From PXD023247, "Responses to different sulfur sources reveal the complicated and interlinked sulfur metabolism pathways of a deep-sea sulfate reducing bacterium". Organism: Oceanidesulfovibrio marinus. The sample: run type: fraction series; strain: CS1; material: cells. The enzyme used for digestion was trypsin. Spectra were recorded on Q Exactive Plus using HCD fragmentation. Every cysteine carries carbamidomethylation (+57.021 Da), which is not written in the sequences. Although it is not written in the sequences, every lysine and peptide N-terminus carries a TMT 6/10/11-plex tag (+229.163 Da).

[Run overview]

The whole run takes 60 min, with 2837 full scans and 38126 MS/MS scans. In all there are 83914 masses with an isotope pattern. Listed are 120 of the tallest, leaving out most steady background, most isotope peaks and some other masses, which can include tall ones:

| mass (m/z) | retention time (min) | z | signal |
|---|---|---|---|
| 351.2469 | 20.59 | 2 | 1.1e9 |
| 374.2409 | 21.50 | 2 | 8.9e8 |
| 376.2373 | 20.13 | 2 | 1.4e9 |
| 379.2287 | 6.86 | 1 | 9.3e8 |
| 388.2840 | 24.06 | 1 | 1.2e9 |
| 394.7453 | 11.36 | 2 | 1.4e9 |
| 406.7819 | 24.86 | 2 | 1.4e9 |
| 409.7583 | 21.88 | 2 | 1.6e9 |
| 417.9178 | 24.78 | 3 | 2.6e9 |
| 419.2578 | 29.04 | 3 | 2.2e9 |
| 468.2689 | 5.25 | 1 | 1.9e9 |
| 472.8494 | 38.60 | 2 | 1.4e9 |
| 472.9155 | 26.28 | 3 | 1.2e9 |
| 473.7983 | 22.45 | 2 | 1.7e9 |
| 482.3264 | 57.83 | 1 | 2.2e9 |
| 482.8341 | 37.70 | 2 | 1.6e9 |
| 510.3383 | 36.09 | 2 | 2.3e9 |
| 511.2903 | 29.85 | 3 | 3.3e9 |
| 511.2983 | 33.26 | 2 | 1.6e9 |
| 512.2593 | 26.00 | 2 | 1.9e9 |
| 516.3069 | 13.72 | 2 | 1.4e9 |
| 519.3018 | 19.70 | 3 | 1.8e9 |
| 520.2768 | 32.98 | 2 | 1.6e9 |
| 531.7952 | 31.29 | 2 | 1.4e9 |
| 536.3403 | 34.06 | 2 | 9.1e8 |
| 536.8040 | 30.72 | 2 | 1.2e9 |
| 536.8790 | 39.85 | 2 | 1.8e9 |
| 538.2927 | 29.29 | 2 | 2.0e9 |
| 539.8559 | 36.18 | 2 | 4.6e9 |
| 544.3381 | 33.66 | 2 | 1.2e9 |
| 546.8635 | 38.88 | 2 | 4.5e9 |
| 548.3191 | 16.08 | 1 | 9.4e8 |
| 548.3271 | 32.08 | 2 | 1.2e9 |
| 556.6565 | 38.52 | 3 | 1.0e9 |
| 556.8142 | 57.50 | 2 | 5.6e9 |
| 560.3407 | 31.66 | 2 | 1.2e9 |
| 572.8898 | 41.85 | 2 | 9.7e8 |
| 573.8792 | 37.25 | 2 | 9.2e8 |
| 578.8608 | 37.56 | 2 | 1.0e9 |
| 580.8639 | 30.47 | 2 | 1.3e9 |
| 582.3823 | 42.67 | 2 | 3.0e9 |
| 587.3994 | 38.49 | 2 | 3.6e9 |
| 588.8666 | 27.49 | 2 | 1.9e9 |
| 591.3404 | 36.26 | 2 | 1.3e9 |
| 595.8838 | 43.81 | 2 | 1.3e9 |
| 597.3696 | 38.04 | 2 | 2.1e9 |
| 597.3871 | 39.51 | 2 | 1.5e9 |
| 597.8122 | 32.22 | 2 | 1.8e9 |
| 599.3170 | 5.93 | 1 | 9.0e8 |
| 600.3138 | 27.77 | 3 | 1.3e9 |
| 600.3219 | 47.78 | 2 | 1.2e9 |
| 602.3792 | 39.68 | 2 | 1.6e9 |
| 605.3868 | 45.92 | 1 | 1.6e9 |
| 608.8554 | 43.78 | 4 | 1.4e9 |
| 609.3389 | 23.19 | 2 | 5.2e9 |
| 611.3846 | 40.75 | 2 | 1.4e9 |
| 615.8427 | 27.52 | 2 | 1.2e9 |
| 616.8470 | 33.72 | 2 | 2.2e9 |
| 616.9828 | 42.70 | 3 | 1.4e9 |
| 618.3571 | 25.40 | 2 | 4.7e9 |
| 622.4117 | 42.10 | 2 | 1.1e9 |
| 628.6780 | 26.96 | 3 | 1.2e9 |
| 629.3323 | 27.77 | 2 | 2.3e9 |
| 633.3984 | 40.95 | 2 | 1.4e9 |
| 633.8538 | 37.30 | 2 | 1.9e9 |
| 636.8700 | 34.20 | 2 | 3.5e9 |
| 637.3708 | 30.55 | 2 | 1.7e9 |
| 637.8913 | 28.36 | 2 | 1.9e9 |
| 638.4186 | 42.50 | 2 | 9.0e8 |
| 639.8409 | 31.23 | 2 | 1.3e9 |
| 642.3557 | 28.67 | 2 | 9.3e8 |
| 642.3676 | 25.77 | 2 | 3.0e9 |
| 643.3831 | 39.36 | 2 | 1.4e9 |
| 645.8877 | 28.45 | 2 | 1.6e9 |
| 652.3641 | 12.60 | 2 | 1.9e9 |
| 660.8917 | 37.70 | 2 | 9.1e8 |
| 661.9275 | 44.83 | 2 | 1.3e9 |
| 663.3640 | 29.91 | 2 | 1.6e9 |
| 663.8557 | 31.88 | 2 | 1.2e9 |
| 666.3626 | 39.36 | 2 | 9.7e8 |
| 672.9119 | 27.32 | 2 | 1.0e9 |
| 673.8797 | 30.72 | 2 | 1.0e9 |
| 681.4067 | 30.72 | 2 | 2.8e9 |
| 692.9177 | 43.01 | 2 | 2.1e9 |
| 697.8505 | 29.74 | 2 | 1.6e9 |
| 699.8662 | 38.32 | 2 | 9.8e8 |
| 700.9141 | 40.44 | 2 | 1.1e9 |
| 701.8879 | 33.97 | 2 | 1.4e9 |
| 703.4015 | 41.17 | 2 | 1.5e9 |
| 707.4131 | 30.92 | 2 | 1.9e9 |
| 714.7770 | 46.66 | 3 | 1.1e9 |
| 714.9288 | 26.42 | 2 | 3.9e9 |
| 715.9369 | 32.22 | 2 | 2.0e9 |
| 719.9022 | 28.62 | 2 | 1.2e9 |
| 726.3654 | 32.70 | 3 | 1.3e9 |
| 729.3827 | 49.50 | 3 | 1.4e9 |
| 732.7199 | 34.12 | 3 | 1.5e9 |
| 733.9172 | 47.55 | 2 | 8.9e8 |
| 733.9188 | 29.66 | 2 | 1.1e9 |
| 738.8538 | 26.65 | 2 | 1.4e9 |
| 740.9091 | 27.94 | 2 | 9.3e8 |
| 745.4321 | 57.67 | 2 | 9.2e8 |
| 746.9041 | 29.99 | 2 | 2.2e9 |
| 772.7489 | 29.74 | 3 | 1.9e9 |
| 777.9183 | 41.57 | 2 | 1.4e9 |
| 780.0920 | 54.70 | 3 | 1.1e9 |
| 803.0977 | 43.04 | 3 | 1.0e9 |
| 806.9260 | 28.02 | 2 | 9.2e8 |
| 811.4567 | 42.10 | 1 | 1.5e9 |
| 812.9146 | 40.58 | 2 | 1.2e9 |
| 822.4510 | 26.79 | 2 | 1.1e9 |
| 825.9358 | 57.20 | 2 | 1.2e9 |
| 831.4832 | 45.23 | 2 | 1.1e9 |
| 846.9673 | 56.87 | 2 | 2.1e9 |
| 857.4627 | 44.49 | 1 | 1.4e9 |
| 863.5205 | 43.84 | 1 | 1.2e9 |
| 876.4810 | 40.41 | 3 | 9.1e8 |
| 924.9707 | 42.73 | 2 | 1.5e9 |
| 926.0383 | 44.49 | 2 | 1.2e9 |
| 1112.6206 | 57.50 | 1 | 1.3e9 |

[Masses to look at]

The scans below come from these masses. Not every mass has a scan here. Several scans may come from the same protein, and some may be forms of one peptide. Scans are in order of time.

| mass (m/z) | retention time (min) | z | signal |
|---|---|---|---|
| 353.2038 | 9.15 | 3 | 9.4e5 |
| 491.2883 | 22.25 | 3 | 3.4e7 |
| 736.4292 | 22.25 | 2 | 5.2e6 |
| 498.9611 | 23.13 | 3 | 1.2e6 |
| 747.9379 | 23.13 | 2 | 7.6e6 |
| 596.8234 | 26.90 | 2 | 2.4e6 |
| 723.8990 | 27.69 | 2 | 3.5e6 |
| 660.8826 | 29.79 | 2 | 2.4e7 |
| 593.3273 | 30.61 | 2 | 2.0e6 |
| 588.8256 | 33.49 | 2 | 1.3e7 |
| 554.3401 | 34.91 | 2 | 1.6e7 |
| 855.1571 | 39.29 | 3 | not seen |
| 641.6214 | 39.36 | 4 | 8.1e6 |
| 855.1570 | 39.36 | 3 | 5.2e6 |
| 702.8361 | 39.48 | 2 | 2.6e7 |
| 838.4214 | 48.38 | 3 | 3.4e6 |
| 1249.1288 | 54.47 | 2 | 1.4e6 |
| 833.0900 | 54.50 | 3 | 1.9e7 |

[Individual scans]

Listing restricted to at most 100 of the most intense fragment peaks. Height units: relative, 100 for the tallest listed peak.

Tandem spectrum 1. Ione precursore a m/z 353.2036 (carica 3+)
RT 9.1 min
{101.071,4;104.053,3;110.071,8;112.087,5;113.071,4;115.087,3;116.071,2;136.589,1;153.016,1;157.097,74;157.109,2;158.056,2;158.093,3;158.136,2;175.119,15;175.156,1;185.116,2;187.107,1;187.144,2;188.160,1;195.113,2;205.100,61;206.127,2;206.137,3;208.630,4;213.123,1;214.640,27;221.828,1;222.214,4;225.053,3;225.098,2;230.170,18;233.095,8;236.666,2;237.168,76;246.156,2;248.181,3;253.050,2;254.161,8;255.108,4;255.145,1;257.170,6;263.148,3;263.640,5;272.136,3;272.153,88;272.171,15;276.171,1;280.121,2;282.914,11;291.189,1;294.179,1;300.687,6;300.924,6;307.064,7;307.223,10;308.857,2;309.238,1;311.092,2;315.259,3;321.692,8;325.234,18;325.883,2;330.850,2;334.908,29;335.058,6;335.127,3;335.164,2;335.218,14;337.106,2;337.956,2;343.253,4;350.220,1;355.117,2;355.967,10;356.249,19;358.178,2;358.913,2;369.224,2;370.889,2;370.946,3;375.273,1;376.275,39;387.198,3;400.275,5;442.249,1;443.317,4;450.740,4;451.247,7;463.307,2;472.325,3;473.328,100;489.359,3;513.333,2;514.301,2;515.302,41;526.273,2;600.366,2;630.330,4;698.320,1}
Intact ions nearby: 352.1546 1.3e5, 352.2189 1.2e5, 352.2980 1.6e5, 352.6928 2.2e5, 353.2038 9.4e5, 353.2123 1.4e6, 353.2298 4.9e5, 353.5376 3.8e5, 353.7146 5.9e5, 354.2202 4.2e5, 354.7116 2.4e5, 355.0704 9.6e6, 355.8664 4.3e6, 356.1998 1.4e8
Possible peptides:
* IGDDRPR (confidence 0.99)
Protein: Chemotaxis protein CheA (DQK91_17850, A0A6P1ZFE8)
Peak identities: 272.153 = y4++ | 515.302 = b3 | 214.640 = y3++ | 230.170 = intact tag | 272.171 = y2 | 175.119 = y1 | 254.161 = y2-H2O | 112.087 = immonium R-NH3 | 400.275 = b2 | 263.640 = y4-NH3++ | 343.253 = b1 | 630.330 = b4 | 315.259 = a1 | 263.148 = y4-H2O++ | 158.093 = y1-NH3 | 157.109 = y1-H2O | 206.127 = y3-NH3++ | 526.273 = y4-NH3 | 358.178 = y6++ | 136.589 = y2++ | 255.145 = y2-NH3 | 442.249 = b6++ | 698.320 = y6-NH3

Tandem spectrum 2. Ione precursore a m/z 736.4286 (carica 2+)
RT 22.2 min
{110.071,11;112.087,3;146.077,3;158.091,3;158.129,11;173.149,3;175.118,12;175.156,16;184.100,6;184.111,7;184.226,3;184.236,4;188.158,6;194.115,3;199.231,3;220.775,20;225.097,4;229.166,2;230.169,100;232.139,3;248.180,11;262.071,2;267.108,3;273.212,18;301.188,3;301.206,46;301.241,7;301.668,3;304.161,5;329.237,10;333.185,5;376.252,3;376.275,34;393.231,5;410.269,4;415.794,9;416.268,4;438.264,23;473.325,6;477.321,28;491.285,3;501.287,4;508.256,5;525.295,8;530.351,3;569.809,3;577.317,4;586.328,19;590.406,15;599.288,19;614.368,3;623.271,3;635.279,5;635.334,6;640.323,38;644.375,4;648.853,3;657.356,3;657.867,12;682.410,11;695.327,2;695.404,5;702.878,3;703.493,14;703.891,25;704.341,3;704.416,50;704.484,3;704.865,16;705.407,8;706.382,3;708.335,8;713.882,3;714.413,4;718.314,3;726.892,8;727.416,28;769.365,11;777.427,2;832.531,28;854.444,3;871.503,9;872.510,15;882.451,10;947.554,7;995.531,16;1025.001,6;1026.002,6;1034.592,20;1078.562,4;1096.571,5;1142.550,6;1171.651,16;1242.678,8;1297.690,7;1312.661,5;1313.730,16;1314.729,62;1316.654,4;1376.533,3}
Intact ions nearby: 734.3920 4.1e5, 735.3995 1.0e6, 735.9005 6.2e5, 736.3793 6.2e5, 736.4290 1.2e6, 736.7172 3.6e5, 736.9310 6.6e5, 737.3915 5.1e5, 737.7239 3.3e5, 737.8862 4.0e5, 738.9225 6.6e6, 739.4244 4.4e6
Possible peptides:
* AHSDELLTK (confidence 0.99)
Protein: Chemotaxis protein CheA (DQK91_17850, A0A6P1ZFE8)
Peak identities: 230.169 = intact tag | 301.206 = b1 | 640.323 = b4 | 376.275 = y1 | 832.531 = y5 | 727.416 = parent-H2O++ | 477.321 = y2 | 438.264 = b2 | 1034.592 = y7 | 586.328 = y8++ | 273.212 = a1 | 1171.651 = y8 | 995.531 = b7 | 590.406 = y3 | 703.493 = y4 | 769.365 = b5 | 110.071 = immonium H | 882.451 = b6 | 525.295 = b3 | 947.554 = y6 | 1096.571 = b8 | 410.269 = a2 | 1078.562 = b8-H2O | 577.317 = y8-H2O++

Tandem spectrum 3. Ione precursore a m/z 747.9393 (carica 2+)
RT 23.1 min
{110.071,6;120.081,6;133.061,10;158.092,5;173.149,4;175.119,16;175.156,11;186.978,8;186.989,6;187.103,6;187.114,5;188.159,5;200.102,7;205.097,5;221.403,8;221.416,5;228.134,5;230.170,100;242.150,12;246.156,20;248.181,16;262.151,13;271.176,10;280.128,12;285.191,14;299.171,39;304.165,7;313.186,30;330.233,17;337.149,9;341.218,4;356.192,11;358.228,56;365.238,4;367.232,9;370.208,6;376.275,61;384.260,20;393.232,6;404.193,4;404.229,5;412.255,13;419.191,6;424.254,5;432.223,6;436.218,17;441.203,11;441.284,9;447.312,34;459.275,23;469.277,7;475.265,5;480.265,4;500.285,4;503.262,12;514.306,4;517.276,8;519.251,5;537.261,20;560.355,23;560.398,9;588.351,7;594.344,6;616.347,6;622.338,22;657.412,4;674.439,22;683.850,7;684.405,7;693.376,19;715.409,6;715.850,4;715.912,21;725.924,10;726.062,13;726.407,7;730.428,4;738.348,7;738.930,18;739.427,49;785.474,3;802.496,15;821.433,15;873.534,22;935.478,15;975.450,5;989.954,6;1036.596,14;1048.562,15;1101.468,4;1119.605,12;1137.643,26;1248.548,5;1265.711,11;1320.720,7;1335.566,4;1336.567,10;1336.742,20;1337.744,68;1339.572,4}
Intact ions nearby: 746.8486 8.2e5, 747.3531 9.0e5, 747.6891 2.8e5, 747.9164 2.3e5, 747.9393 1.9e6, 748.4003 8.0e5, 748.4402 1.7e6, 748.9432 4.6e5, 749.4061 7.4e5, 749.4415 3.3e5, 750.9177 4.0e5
Possible peptides:
* QTYAQNLAK (confidence 0.99)
Protein: Chemotaxis protein CheA (DQK91_17850, A0A6P1ZFE8)
Peak identities: 230.170 = intact tag | 376.275 = y1 | 358.228 = b1 | 739.427 = parent-NH3++ | 299.171 = NLA internal | 447.312 = y2 | 1137.643 = y8 | 459.275 = b2 | 674.439 = y4 | 622.338 = b3 | 873.534 = y6 | 693.376 = b4 | 738.930 = parent-H2O++ | 330.233 = a1 | 821.433 = b5 | 935.478 = b6 | 802.496 = y5 | 1048.562 = b7 | 1036.596 = y7 | 1119.605 = b8 | 356.192 = QNL internal | 560.398 = y3 | 594.344 = a3 | 657.412 = y4-NH3 | 785.474 = y5-NH3

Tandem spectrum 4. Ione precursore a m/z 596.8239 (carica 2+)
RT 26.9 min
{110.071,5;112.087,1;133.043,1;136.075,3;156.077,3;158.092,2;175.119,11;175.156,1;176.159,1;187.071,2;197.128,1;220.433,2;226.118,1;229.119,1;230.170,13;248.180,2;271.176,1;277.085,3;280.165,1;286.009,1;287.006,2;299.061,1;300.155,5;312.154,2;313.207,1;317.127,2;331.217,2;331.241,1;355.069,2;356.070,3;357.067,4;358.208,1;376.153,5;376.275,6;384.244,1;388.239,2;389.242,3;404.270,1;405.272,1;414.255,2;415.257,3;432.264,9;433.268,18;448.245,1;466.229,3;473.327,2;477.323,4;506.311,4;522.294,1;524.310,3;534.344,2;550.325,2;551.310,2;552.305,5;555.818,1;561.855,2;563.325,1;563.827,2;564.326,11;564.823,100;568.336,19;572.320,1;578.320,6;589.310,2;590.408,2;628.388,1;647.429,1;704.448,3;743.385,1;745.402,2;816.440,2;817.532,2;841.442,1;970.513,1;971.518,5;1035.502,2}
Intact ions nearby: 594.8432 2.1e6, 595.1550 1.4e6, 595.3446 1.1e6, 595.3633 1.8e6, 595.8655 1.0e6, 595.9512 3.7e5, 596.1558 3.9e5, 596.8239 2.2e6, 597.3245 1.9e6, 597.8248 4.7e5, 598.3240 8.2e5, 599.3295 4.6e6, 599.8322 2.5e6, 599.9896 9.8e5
Possible peptides:
* M(+15.99)APCISLR (confidence 0.90)
Protein: Chemotaxis protein CheA (DQK91_17850, A0A6P1ZFE8)
Peak identities: 564.823 = parent-CH4SO++ | 230.170 = intact tag | 175.119 = y1 | 816.440 = y7 | 158.092 = y1-NH3 | 745.402 = y6 | 271.176 = y2-NH3 | 384.244 = b2-CH4SO | 133.043 = immonium C(cam) | 358.208 = y3-NH3 | 841.442 = b6-CH4SO | 112.087 = immonium R-NH3 | 448.245 = b2

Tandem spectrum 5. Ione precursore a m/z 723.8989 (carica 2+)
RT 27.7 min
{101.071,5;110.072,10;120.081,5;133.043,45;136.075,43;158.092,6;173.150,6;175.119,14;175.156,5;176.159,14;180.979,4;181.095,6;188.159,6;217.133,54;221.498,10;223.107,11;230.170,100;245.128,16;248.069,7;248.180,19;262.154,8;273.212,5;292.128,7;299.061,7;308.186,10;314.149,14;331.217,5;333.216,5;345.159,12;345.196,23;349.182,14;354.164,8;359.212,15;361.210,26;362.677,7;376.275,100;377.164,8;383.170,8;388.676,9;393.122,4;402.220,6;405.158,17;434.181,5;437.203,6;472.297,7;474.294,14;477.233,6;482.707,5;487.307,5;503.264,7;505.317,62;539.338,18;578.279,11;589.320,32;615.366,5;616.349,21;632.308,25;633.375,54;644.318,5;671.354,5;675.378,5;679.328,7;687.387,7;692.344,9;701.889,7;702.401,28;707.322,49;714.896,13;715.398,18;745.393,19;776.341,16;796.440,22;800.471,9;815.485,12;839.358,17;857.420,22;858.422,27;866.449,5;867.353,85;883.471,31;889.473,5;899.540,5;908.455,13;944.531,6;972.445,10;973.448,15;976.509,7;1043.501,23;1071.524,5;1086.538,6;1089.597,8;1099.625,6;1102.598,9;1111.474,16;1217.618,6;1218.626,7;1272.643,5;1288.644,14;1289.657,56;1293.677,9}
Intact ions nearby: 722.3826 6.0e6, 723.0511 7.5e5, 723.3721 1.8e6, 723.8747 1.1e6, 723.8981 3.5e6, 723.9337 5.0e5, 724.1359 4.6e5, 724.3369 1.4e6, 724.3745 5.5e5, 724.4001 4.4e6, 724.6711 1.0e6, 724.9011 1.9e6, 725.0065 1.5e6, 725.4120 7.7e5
Possible peptides:
* DGTEIYYK (confidence 0.99)
Protein: Alpha/beta hydrolase (E8L03_09060, A0ABX6NHH8)
Peak identities: 376.275 = y1 | 230.170 = intact tag | 136.075 = immonium Y | 702.401 = y3 | 632.308 = b4 | 345.196 = b1 | 745.393 = b5 | 539.338 = y2 | 715.398 = parent-H2O++ isotope | 908.455 = b6 | 714.896 = parent-H2O++ | 815.485 = y4 | 1102.598 = y7 | 503.264 = b3 | 402.220 = b2 | 944.531 = y5 | 1071.524 = b7

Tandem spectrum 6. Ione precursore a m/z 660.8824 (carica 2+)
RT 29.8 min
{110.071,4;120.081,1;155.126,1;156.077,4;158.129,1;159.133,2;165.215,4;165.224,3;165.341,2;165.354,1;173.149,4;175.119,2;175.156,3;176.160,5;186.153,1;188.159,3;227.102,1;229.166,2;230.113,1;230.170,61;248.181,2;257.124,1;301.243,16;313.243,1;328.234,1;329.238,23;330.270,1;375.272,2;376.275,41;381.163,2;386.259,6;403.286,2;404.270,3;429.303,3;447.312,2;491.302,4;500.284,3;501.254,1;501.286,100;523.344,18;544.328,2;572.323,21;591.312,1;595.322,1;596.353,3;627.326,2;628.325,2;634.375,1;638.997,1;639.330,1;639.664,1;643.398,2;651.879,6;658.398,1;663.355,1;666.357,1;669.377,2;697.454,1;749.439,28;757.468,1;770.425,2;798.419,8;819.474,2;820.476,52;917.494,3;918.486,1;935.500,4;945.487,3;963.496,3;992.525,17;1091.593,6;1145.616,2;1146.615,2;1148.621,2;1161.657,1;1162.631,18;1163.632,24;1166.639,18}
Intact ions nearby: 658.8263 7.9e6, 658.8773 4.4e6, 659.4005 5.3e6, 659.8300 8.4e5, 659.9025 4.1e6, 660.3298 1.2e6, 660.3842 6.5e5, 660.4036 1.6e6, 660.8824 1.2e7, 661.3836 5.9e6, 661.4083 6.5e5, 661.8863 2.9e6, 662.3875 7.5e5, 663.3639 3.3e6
Possible peptides:
* VGDAPEFK (confidence 0.99)
Protein: Class I SAM-dependent methyltransferase (E8L03_08670, A0ABX6NEI6)
Peak identities: 501.286 = b3 | 230.170 = intact tag | 820.476 = y5 | 376.275 = y1 | 749.439 = y4 | 329.238 = b1 | 572.323 = b4 | 523.344 = y2 | 992.525 = y7 | 301.243 = a1 | 798.419 = b6 | 386.259 = b2 | 651.879 = parent-H2O++ | 935.500 = y6 | 945.487 = b7 | 917.494 = y6-H2O | 544.328 = a4 | 770.425 = a6 | 669.377 = b5 | 120.081 = immonium F | 227.102 = PE internal | 634.375 = y3-H2O

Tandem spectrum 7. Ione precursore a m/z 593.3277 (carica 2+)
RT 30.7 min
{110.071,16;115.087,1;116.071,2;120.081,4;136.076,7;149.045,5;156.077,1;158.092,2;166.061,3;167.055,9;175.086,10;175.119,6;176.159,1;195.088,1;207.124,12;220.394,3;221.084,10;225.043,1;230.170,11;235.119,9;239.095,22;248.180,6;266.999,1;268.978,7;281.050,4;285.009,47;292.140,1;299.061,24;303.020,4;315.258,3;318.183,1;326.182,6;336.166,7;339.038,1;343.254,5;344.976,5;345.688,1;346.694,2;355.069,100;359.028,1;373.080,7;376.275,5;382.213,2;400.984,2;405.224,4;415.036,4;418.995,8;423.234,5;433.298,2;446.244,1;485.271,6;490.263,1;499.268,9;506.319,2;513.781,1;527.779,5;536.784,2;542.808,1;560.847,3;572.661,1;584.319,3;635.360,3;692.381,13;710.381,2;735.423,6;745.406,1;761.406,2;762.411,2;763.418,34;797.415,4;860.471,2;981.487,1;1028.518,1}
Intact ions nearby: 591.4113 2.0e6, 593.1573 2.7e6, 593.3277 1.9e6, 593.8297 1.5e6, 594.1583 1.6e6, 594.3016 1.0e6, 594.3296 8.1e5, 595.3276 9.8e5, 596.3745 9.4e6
Possible peptides:
* IYEGAPHGL (confidence 0.99)
Protein: Alpha/beta hydrolase (E8L03_09060, A0ABX6NHH8)
Peak identities: 763.418 = b5 | 110.071 = immonium H | 692.381 = b4 | 230.170 = intact tag | 499.268 = b7++ | 136.076 = immonium Y | 735.423 = a5 | 326.182 = y3 | 527.779 = b8++ | 343.254 = b1 | 423.234 = y4 | 405.224 = y4-H2O | 584.319 = parent-H2O++ | 635.360 = b3 | 315.258 = a1 | 860.471 = b6 | 506.319 = b2 | 745.406 = b5-H2O | 490.263 = b7-H2O++ | 292.140 = PHG internal

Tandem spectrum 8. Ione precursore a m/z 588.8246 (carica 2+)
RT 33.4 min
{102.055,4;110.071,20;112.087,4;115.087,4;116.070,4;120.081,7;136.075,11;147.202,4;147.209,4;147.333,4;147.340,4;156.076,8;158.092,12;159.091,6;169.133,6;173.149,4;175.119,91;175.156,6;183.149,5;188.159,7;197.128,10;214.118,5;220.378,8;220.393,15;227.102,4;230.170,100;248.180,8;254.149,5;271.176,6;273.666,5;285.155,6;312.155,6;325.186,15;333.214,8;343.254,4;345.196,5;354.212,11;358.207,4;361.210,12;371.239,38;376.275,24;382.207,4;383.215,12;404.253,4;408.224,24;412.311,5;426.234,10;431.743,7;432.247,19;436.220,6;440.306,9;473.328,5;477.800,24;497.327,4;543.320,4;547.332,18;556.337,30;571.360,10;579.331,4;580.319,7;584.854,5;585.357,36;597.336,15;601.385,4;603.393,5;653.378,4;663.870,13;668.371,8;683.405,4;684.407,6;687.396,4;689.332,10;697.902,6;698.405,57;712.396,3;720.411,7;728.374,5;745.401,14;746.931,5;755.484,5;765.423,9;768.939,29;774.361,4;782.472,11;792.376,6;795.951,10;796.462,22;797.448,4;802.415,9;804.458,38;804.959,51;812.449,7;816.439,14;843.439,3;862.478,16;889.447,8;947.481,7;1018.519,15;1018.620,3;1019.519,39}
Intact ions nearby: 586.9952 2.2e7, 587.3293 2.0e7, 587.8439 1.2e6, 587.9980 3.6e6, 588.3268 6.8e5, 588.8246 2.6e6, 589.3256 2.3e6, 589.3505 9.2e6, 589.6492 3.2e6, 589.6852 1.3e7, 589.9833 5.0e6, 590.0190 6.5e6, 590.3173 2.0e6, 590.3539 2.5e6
Compared with scan 4, this peptide measures about 16.00 Da lighter. Recurring here: that scan's y1, y6 and y7. Moved by the same mass: that scan's b2 to 432.247.
Possible peptides:
* MAPCISLR (confidence 0.99)
Protein: Chemotaxis protein CheA (DQK91_17850, A0A6P1ZFE8)
Peak identities: 230.170 = intact tag | 175.119 = y1 | 432.247 = b2 | 816.439 = y7 | 745.401 = y6 | 158.092 = y1-NH3 | 361.210 = b1 | 689.332 = b4 | 802.415 = b5 | 333.214 = a1 | 889.447 = b6 | 271.176 = y2-NH3 | 728.374 = y6-NH3 | 112.087 = immonium R-NH3 | 404.253 = a2 | 358.207 = y3-NH3

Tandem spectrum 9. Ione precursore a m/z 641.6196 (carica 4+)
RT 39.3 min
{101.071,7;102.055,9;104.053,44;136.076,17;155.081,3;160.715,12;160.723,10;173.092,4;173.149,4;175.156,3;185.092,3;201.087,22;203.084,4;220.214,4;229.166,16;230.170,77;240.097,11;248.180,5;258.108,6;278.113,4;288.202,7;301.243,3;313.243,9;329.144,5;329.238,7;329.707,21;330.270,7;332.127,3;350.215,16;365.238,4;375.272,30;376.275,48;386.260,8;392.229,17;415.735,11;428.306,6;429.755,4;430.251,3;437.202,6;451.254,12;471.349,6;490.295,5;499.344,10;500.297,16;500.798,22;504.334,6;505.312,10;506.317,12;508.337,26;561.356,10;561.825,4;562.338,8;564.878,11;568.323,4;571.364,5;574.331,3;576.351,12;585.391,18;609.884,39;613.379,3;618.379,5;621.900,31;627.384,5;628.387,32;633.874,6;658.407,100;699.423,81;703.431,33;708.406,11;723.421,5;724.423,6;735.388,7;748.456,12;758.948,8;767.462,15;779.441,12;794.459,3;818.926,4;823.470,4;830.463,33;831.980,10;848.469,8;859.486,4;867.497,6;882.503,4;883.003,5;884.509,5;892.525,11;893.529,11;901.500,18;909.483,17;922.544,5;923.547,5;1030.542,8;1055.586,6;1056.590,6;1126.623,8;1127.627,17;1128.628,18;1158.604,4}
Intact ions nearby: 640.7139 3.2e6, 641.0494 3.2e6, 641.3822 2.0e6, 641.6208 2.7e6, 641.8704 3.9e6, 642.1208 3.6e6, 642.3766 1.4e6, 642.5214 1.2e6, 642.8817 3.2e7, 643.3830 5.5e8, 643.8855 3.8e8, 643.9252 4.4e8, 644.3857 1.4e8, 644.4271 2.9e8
Possible peptides:
* VVAEAMAEQYNLKPGQK (confidence 0.99)
Protein: SAM-dependent methyltransferase (DQK91_07725, A0A6P1ZKL2)
Peak identities: 658.407 = y4 | 699.423 = b5 | 230.170 = intact tag | 376.275 = y1 | 104.053 = immonium M | 830.463 = b6 | 703.431 = y8++ | 628.387 = b4 | 621.900 = y7++ | 508.337 = y5++ | 201.087 = AE internal | 329.707 = y4++ | 585.391 = NLK internal | 901.500 = b7 | 136.076 = immonium Y | 767.462 = y9++ | 748.456 = YNLK internal | 564.878 = y6++ | 240.097 = EQ-H2O internal | 499.344 = b3 | 561.356 = y3 | 831.980 = y10++ | 102.055 = immonium E | 1030.542 = b8 | 758.948 = y9-NH3++ | 101.071 = immonium Q | 329.238 = b1 | 471.349 = a3 | 428.306 = b2 | 258.108 = EQ internal | 867.497 = y11++ | 504.334 = y2 | 329.144 = AEQ internal | 203.084 = AM internal | 173.092 = AE-CO internal | 823.470 = y10-NH3++ | 278.113 = YN internal | 1158.604 = b9 | 301.243 = a1 | 332.127 = EAM internal | 155.081 = PG internal

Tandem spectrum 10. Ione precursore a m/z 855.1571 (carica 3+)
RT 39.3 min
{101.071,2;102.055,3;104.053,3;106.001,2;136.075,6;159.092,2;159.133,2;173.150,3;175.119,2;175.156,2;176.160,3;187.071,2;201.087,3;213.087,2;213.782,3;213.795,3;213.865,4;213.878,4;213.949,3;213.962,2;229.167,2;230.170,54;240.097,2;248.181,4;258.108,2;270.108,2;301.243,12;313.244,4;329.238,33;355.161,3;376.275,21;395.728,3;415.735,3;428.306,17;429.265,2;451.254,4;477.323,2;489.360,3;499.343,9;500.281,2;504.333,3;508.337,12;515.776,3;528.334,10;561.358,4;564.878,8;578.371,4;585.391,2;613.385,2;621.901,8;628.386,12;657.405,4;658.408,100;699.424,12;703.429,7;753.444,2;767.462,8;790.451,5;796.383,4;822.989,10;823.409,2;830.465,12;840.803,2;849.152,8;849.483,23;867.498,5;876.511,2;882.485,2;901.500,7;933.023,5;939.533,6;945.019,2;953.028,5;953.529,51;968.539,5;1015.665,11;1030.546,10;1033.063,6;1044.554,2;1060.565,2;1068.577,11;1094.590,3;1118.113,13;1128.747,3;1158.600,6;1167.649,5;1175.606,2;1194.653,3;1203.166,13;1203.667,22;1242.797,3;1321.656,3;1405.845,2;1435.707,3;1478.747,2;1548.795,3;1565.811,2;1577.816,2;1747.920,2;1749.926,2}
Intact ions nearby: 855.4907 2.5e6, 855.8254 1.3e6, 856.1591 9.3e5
The same neutral mass as scan 9, in a different charge state and at about the same time. Shared peaks include that scan's y3, y4, y5++, y6++, y7++, y8++, y9++ and y11++.
Possible peptides:
* VVAEAMAEQYNLKPGQK (confidence 0.99)
Protein: SAM-dependent methyltransferase (DQK91_07725, A0A6P1ZKL2)
Peak identities: 658.408 = y4 | 230.170 = intact tag | 953.529 = b13++ | 329.238 = b1 | 849.483 = parent-NH3+++ | 376.275 = y1 | 428.306 = b2 | 1118.113 = y16++ | 628.386 = b4 | 508.337 = y5++ | 301.243 = a1 | 699.424 = b5 | 830.465 = b6 | 1015.665 = y5 | 1068.577 = y15++ | 1030.546 = b8 | 499.343 = b3 | 621.901 = y7++ | 564.878 = y6++ | 767.462 = y9++ | 849.152 = parent-H2O+++ | 703.429 = y8++ | 901.500 = b7 | 1158.600 = b9 | 136.075 = immonium Y | 1033.063 = y14++ | 933.023 = y12++ | 968.539 = y13++ | 867.498 = y11++ | 561.358 = y3 | 201.087 = AE internal | 1242.797 = y7 | 1435.707 = b11 | 504.333 = y2 | 1548.795 = b12 | 1321.656 = b10 | 1094.590 = b16++ | 104.053 = immonium M | 1128.747 = y6 | 102.055 = immonium E | 101.071 = immonium Q | 258.108 = EQ internal | 1405.845 = y8 | 613.385 = y7-NH3++ | 585.391 = NLK internal | 240.097 = EQ-H2O internal | 945.019 = b13-NH3++

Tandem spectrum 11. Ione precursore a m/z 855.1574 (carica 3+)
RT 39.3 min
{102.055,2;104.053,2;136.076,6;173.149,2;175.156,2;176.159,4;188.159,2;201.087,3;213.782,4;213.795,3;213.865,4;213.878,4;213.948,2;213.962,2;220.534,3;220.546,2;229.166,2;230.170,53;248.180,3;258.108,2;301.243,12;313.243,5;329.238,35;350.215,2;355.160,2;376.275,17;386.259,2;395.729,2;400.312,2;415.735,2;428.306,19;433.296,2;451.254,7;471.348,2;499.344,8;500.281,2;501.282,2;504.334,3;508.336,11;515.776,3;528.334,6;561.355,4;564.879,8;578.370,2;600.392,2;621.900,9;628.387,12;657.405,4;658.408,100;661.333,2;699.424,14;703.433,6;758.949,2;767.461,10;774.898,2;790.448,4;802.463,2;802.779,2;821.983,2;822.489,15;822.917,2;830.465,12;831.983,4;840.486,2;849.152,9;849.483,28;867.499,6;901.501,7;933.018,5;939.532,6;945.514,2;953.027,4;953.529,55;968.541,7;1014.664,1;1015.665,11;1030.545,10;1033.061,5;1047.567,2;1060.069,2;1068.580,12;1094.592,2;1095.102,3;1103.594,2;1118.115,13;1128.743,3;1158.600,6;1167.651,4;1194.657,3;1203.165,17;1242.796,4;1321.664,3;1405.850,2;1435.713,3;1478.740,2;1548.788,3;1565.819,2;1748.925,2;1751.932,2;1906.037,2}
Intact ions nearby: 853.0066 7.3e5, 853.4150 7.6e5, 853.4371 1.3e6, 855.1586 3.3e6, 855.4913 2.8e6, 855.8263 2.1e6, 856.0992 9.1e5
The same precursor as scan 10 and at about the same time. Recurring here: that scan's y8++, y9++, y11++, y12++, y13++, y14++, y15++ and y16++.
Possible peptides:
* VVAEAMAEQYNLKPGQK (confidence 0.99)
Protein: SAM-dependent methyltransferase (DQK91_07725, A0A6P1ZKL2)
Peak identities: 658.408 = y4 | 953.529 = b13++ | 230.170 = intact tag | 329.238 = b1 | 849.483 = parent-NH3+++ | 428.306 = b2 | 376.275 = y1 | 699.424 = b5 | 1118.115 = y16++ | 628.387 = b4 | 301.243 = a1 | 1068.580 = y15++ | 830.465 = b6 | 1015.665 = y5 | 508.336 = y5++ | 1030.545 = b8 | 767.461 = y9++ | 849.152 = parent-H2O+++ | 621.900 = y7++ | 564.879 = y6++ | 499.344 = b3 | 901.501 = b7 | 968.541 = y13++ | 703.433 = y8++ | 1158.600 = b9 | 867.499 = y11++ | 136.076 = immonium Y | 1033.061 = y14++ | 933.018 = y12++ | 831.983 = y10++ | 561.355 = y3 | 1242.796 = y7 | 1548.788 = b12 | 201.087 = AE internal | 1435.713 = b11 | 1095.102 = b16++ isotope | 1128.743 = y6 | 504.334 = y2 | 1321.664 = b10 | 258.108 = EQ internal | 104.053 = immonium M | 758.949 = y9-NH3++ | 1906.037 = b13 | 102.055 = immonium E | 471.348 = a3 | 1405.850 = y8 | 600.392 = a4 | 400.312 = a2 | 1094.592 = b16++ | 1060.069 = y15-NH3++

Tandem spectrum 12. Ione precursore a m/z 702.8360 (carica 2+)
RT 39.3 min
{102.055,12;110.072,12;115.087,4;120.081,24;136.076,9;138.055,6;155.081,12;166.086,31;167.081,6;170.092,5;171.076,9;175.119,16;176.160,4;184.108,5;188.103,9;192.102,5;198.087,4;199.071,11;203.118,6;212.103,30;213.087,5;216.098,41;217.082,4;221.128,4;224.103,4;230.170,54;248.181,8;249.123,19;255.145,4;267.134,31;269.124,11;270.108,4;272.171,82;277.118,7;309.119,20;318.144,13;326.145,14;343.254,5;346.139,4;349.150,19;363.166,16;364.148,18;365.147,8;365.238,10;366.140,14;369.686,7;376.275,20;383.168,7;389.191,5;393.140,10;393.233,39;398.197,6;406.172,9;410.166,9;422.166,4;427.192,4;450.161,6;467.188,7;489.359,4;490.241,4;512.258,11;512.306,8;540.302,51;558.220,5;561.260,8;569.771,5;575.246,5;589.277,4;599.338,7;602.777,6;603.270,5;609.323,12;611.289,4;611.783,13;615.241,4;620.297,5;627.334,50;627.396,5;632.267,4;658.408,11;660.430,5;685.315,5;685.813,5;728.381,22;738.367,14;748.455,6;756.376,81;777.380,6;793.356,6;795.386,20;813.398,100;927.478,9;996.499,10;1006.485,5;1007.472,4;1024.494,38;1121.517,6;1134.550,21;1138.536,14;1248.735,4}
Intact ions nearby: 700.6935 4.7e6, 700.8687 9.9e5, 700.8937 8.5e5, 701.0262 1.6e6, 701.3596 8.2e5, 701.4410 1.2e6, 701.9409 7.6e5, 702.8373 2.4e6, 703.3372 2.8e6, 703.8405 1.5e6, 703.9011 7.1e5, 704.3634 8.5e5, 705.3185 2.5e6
Possible peptides:
* YFSEGPNNTF (confidence 0.99)
Protein: Class I SAM-dependent methyltransferase (E8L03_08670, A0ABX6NEI6)
Peak identities: 813.398 = b5 | 756.376 = b4 | 230.170 = intact tag | 540.302 = b2 | 627.334 = b3 | 216.098 = NT internal | 393.233 = b1 | 1024.494 = b7 | 267.134 = y2 | 166.086 = y1 | 212.103 = PN internal | 120.081 = immonium F | 728.381 = a4 | 795.386 = b5-H2O | 249.123 = y2-H2O | 364.148 = y3-NH3 | 363.166 = y3-H2O | 1138.536 = b8 | 326.145 = PNN internal | 738.367 = b4-H2O | 609.323 = b3-H2O | 155.081 = GP internal | 102.055 = immonium E | 199.071 = SE-H2O internal | 269.124 = GPN internal | 365.238 = a1 | 996.499 = a7 | 136.076 = immonium Y | 188.103 = NT-CO internal | 512.306 = a2 | 599.338 = a3 | 383.168 = GPNN internal | 1121.517 = b8-NH3 | 575.246 = y5-NH3 | 184.108 = PN-CO internal | 1006.485 = b7-H2O | 1007.472 = b7-NH3 | 632.267 = y6-NH3 | 217.082 = SE internal | 427.192 = PNNT internal | 198.087 = NT-H2O internal

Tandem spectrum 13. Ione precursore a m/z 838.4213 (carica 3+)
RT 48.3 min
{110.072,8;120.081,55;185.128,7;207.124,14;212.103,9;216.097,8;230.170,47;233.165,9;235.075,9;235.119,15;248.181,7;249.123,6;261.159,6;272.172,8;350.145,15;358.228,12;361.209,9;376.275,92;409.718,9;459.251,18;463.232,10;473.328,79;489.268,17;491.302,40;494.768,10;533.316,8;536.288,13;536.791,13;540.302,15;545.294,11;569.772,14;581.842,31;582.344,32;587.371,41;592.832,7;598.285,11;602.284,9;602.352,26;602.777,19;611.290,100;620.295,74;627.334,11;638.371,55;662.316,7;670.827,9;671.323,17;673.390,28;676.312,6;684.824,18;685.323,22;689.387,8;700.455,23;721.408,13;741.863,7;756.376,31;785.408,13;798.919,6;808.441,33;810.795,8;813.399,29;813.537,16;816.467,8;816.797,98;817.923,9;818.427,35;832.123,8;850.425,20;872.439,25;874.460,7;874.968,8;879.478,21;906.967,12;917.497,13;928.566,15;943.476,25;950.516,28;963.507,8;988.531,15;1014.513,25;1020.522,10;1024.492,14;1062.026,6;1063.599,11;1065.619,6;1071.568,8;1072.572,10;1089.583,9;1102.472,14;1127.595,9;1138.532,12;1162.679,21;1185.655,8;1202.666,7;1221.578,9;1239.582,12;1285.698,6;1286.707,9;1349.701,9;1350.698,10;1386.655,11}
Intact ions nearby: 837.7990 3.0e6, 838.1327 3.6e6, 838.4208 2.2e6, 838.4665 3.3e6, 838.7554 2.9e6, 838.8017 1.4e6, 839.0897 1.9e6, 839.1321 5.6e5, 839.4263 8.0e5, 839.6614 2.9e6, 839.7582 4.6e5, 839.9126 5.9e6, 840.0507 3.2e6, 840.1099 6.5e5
Relative to scan 12, this peptide measures about 1108.58 Da heavier. Shared peaks include scan 12's b2, b3, b4, b5, b7 and b8.
Possible peptides:
* YFSEGPNNTFIAASM(+15.99)FDK (confidence 0.99)
Protein: Class I SAM-dependent methyltransferase (E8L03_08670, A0ABX6NEI6)
Peak identities: 376.275 = y1 | 638.371 = y3 | 120.081 = immonium F | 230.170 = intact tag | 491.302 = y2 | 808.441 = y5-CH4SO | 756.376 = b4 | 813.399 = b5 | 950.516 = y7-CH4SO | 872.439 = y5 | 943.476 = y6 | 1014.513 = y7 | 879.478 = y6-CH4SO | 540.302 = b2 | 1024.492 = b7 | 785.408 = y4 | 721.408 = y4-CH4SO | 1138.532 = b8 | 1239.582 = b9 | 1386.655 = b10 | 1063.599 = y8-CH4SO | 627.334 = b3 | 463.232 = y6-H2O++ | 1127.595 = y8 | 1221.578 = b9-H2O

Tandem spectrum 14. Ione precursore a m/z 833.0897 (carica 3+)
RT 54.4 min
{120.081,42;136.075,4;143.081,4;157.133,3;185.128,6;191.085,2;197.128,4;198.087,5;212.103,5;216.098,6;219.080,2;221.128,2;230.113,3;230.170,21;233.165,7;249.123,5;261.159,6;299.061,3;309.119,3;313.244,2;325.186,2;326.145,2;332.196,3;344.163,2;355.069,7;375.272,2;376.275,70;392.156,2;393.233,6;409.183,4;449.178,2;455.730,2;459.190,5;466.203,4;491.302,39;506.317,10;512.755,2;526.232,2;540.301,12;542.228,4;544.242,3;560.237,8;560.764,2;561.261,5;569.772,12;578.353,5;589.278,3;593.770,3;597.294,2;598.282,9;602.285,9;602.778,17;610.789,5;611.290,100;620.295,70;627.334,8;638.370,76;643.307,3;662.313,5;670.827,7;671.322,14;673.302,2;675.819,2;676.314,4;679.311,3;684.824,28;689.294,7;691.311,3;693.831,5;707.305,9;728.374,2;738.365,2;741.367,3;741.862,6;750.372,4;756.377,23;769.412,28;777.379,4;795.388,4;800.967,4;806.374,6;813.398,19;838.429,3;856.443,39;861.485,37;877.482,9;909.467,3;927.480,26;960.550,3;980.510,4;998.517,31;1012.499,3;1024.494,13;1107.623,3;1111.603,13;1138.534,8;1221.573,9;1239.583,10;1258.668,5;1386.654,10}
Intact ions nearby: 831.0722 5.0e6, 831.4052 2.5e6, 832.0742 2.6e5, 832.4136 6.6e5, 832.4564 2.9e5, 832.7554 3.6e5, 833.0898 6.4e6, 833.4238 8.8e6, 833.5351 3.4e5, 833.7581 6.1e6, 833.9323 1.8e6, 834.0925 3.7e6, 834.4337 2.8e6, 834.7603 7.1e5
Relative to scan 13, the neutral mass is about 15.99 Da lighter. Shared peaks include that scan's b5, b7, b8, b9, b10, y1, y2 and y3. Shifted by that mass: that scan's y4 to 769.412, y5 to 856.443, y6 to 927.480, y7 to 998.517, y8 to 1111.603.
Possible peptides:
* YFSEGPNNTFIAASMFDK (confidence 0.99)
Protein: Class I SAM-dependent methyltransferase (E8L03_08670, A0ABX6NEI6)
Peak identities: 638.370 = y3 | 376.275 = y1 | 120.081 = immonium F | 491.302 = y2 | 856.443 = y5 | 998.517 = y7 | 769.412 = y4 | 927.480 = y6 | 756.377 = b4 | 230.170 = intact tag | 813.398 = b5 | 1111.603 = y8 | 1024.494 = b7 | 540.301 = b2 | 1239.583 = b9 | 1386.654 = b10 | 1221.573 = b9-H2O | 1138.534 = b8 | 627.334 = b3 | 233.165 = FI-CO internal | 216.098 = NT internal | 393.233 = b1 | 185.128 = IA internal | 261.159 = FI internal | 1258.668 = y9 | 212.103 = PN internal | 198.087 = NT-H2O internal | 249.123 = TF internal | 795.388 = b5-H2O | 136.075 = immonium Y | 980.510 = y7-H2O | 143.081 = AA internal | 230.113 = AAS internal | 838.429 = y5-H2O | 332.196 = FIA internal | 909.467 = y6-H2O | 157.133 = IA-CO internal | 738.365 = b4-H2O | 728.374 = y11-H2O++ | 221.128 = TF-CO internal | 326.145 = PNN internal | 219.080 = SM internal | 191.085 = SM-CO internal | 455.730 = y6-NH3++

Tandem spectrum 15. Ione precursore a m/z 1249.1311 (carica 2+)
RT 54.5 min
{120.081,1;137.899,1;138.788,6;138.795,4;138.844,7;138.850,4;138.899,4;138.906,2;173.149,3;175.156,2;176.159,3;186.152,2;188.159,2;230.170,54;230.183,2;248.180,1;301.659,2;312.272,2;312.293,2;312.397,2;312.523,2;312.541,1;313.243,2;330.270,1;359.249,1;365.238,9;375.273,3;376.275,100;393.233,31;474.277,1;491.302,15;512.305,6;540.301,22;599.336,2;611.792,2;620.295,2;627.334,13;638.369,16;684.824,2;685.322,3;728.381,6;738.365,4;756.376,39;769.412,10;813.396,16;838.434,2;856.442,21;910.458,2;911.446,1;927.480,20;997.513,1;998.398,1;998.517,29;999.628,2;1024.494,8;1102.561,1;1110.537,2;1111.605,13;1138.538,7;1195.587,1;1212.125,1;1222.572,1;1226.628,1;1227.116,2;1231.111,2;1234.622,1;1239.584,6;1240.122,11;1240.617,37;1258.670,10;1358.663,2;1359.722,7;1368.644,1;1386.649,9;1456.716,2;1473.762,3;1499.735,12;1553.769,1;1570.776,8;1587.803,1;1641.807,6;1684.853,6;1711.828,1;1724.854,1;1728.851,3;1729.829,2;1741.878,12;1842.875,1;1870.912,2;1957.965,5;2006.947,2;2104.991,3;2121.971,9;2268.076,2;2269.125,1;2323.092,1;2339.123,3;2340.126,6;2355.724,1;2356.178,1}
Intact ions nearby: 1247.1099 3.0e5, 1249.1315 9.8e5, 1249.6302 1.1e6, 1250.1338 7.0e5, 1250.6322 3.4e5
Same neutral mass as scan 14, in a different charge state and at about the same time. Recurring here: scan 14's y2, y3, y4, y5, y6, y7, y8 and y9.
Possible peptides:
* YFSEGPNNTFIAASMFDK (confidence 0.99)
Protein: Class I SAM-dependent methyltransferase (E8L03_08670, A0ABX6NEI6)
Peak identities: 376.275 = y1 | 230.170 = intact tag | 756.376 = b4 | 1240.617 = parent-NH3++ | 393.233 = b1 | 998.517 = y7 | 540.301 = b2 | 856.442 = y5 | 927.480 = y6 | 813.396 = b5 | 638.369 = y3 | 491.302 = y2 | 627.334 = b3 | 1111.605 = y8 | 1499.735 = b11 | 1741.878 = y14 | 1240.122 = parent-H2O++ | 1258.670 = y9 | 769.412 = y4 | 365.238 = a1 | 2121.971 = b17 | 1386.649 = b10 | 1570.776 = b12 | 1024.494 = b7 | 1359.722 = y10 | 1138.538 = b8 | 1641.807 = b13 | 1239.584 = b9 | 512.305 = a2 | 728.381 = y11-H2O++ | 1684.853 = y13 | 1957.965 = y16 | 738.365 = b4-H2O | 1473.762 = y11 | 1728.851 = b14 | 1870.912 = y15 | 599.336 = a3 | 1358.663 = a10 | 2006.947 = b16 | 910.458 = b6 | 1110.537 = a8 | 838.434 = y5-H2O | 1368.644 = b10-H2O | 1711.828 = b14-NH3 | 1724.854 = y14-NH3 | 1587.803 = y12 | 120.081 = immonium F | 474.277 = y2-NH3 | 359.249 = y1-NH3

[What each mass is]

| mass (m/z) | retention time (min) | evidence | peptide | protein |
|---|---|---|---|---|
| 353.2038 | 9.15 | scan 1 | IGDDRPR | Chemotaxis protein CheA (A0A6P1ZFE8) |
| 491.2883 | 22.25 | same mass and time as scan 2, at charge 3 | AHSDELLTK | Chemotaxis protein CheA (A0A6P1ZFE8) |
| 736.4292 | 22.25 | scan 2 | AHSDELLTK | Chemotaxis protein CheA (A0A6P1ZFE8) |
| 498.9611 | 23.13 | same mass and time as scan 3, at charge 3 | QTYAQNLAK | Chemotaxis protein CheA (A0A6P1ZFE8) |
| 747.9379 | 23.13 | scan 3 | QTYAQNLAK | Chemotaxis protein CheA (A0A6P1ZFE8) |
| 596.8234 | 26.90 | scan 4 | M(+15.99)APCISLR | Chemotaxis protein CheA (A0A6P1ZFE8) |
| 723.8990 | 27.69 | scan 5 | DGTEIYYK | Alpha/beta hydrolase (A0ABX6NHH8) |
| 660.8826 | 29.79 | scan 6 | VGDAPEFK | Class I SAM-dependent methyltransferase (A0ABX6NEI6) |
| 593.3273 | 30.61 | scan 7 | IYEGAPHGL | Alpha/beta hydrolase (A0ABX6NHH8) |
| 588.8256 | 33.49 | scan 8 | MAPCISLR | Chemotaxis protein CheA (A0A6P1ZFE8) |
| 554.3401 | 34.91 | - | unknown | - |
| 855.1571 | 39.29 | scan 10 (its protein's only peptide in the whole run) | VVAEAMAEQYNLKPGQK | SAM-dependent methyltransferase (A0A6P1ZKL2) (rests on one peptide) |
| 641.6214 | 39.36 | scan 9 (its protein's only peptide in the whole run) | VVAEAMAEQYNLKPGQK | SAM-dependent methyltransferase (A0A6P1ZKL2) (rests on one peptide) |
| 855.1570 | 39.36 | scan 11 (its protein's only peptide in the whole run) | VVAEAMAEQYNLKPGQK | SAM-dependent methyltransferase (A0A6P1ZKL2) (rests on one peptide) |
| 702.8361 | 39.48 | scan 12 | YFSEGPNNTF | Class I SAM-dependent methyltransferase (A0ABX6NEI6) |
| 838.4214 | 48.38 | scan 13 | YFSEGPNNTFIAASM(+15.99)FDK | Class I SAM-dependent methyltransferase (A0ABX6NEI6) |
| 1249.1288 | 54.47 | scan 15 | YFSEGPNNTFIAASMFDK | Class I SAM-dependent methyltransferase (A0ABX6NEI6) |
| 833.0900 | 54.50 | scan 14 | YFSEGPNNTFIAASMFDK | Class I SAM-dependent methyltransferase (A0ABX6NEI6) |

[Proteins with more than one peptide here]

- Scans 1, 2, 3, 4 and 8: 4 peptides of Chemotaxis protein CheA (DQK91_17850, A0A6P1ZFE8). These scans cover residues 137-145, 264-270, 296-304 and 616-623 of its 707 residues.
- Scans 5 and 7: 2 peptides of Alpha/beta hydrolase (E8L03_09060, A0ABX6NHH8). These scans cover residues 8-15 and 248-256 of its 274 residues.
- Scans 6, 12, 13, 14 and 15: 3 peptides of Class I SAM-dependent methyltransferase (E8L03_08670, A0ABX6NEI6). These scans cover residues 119-136 and 203-210 of its 268 residues.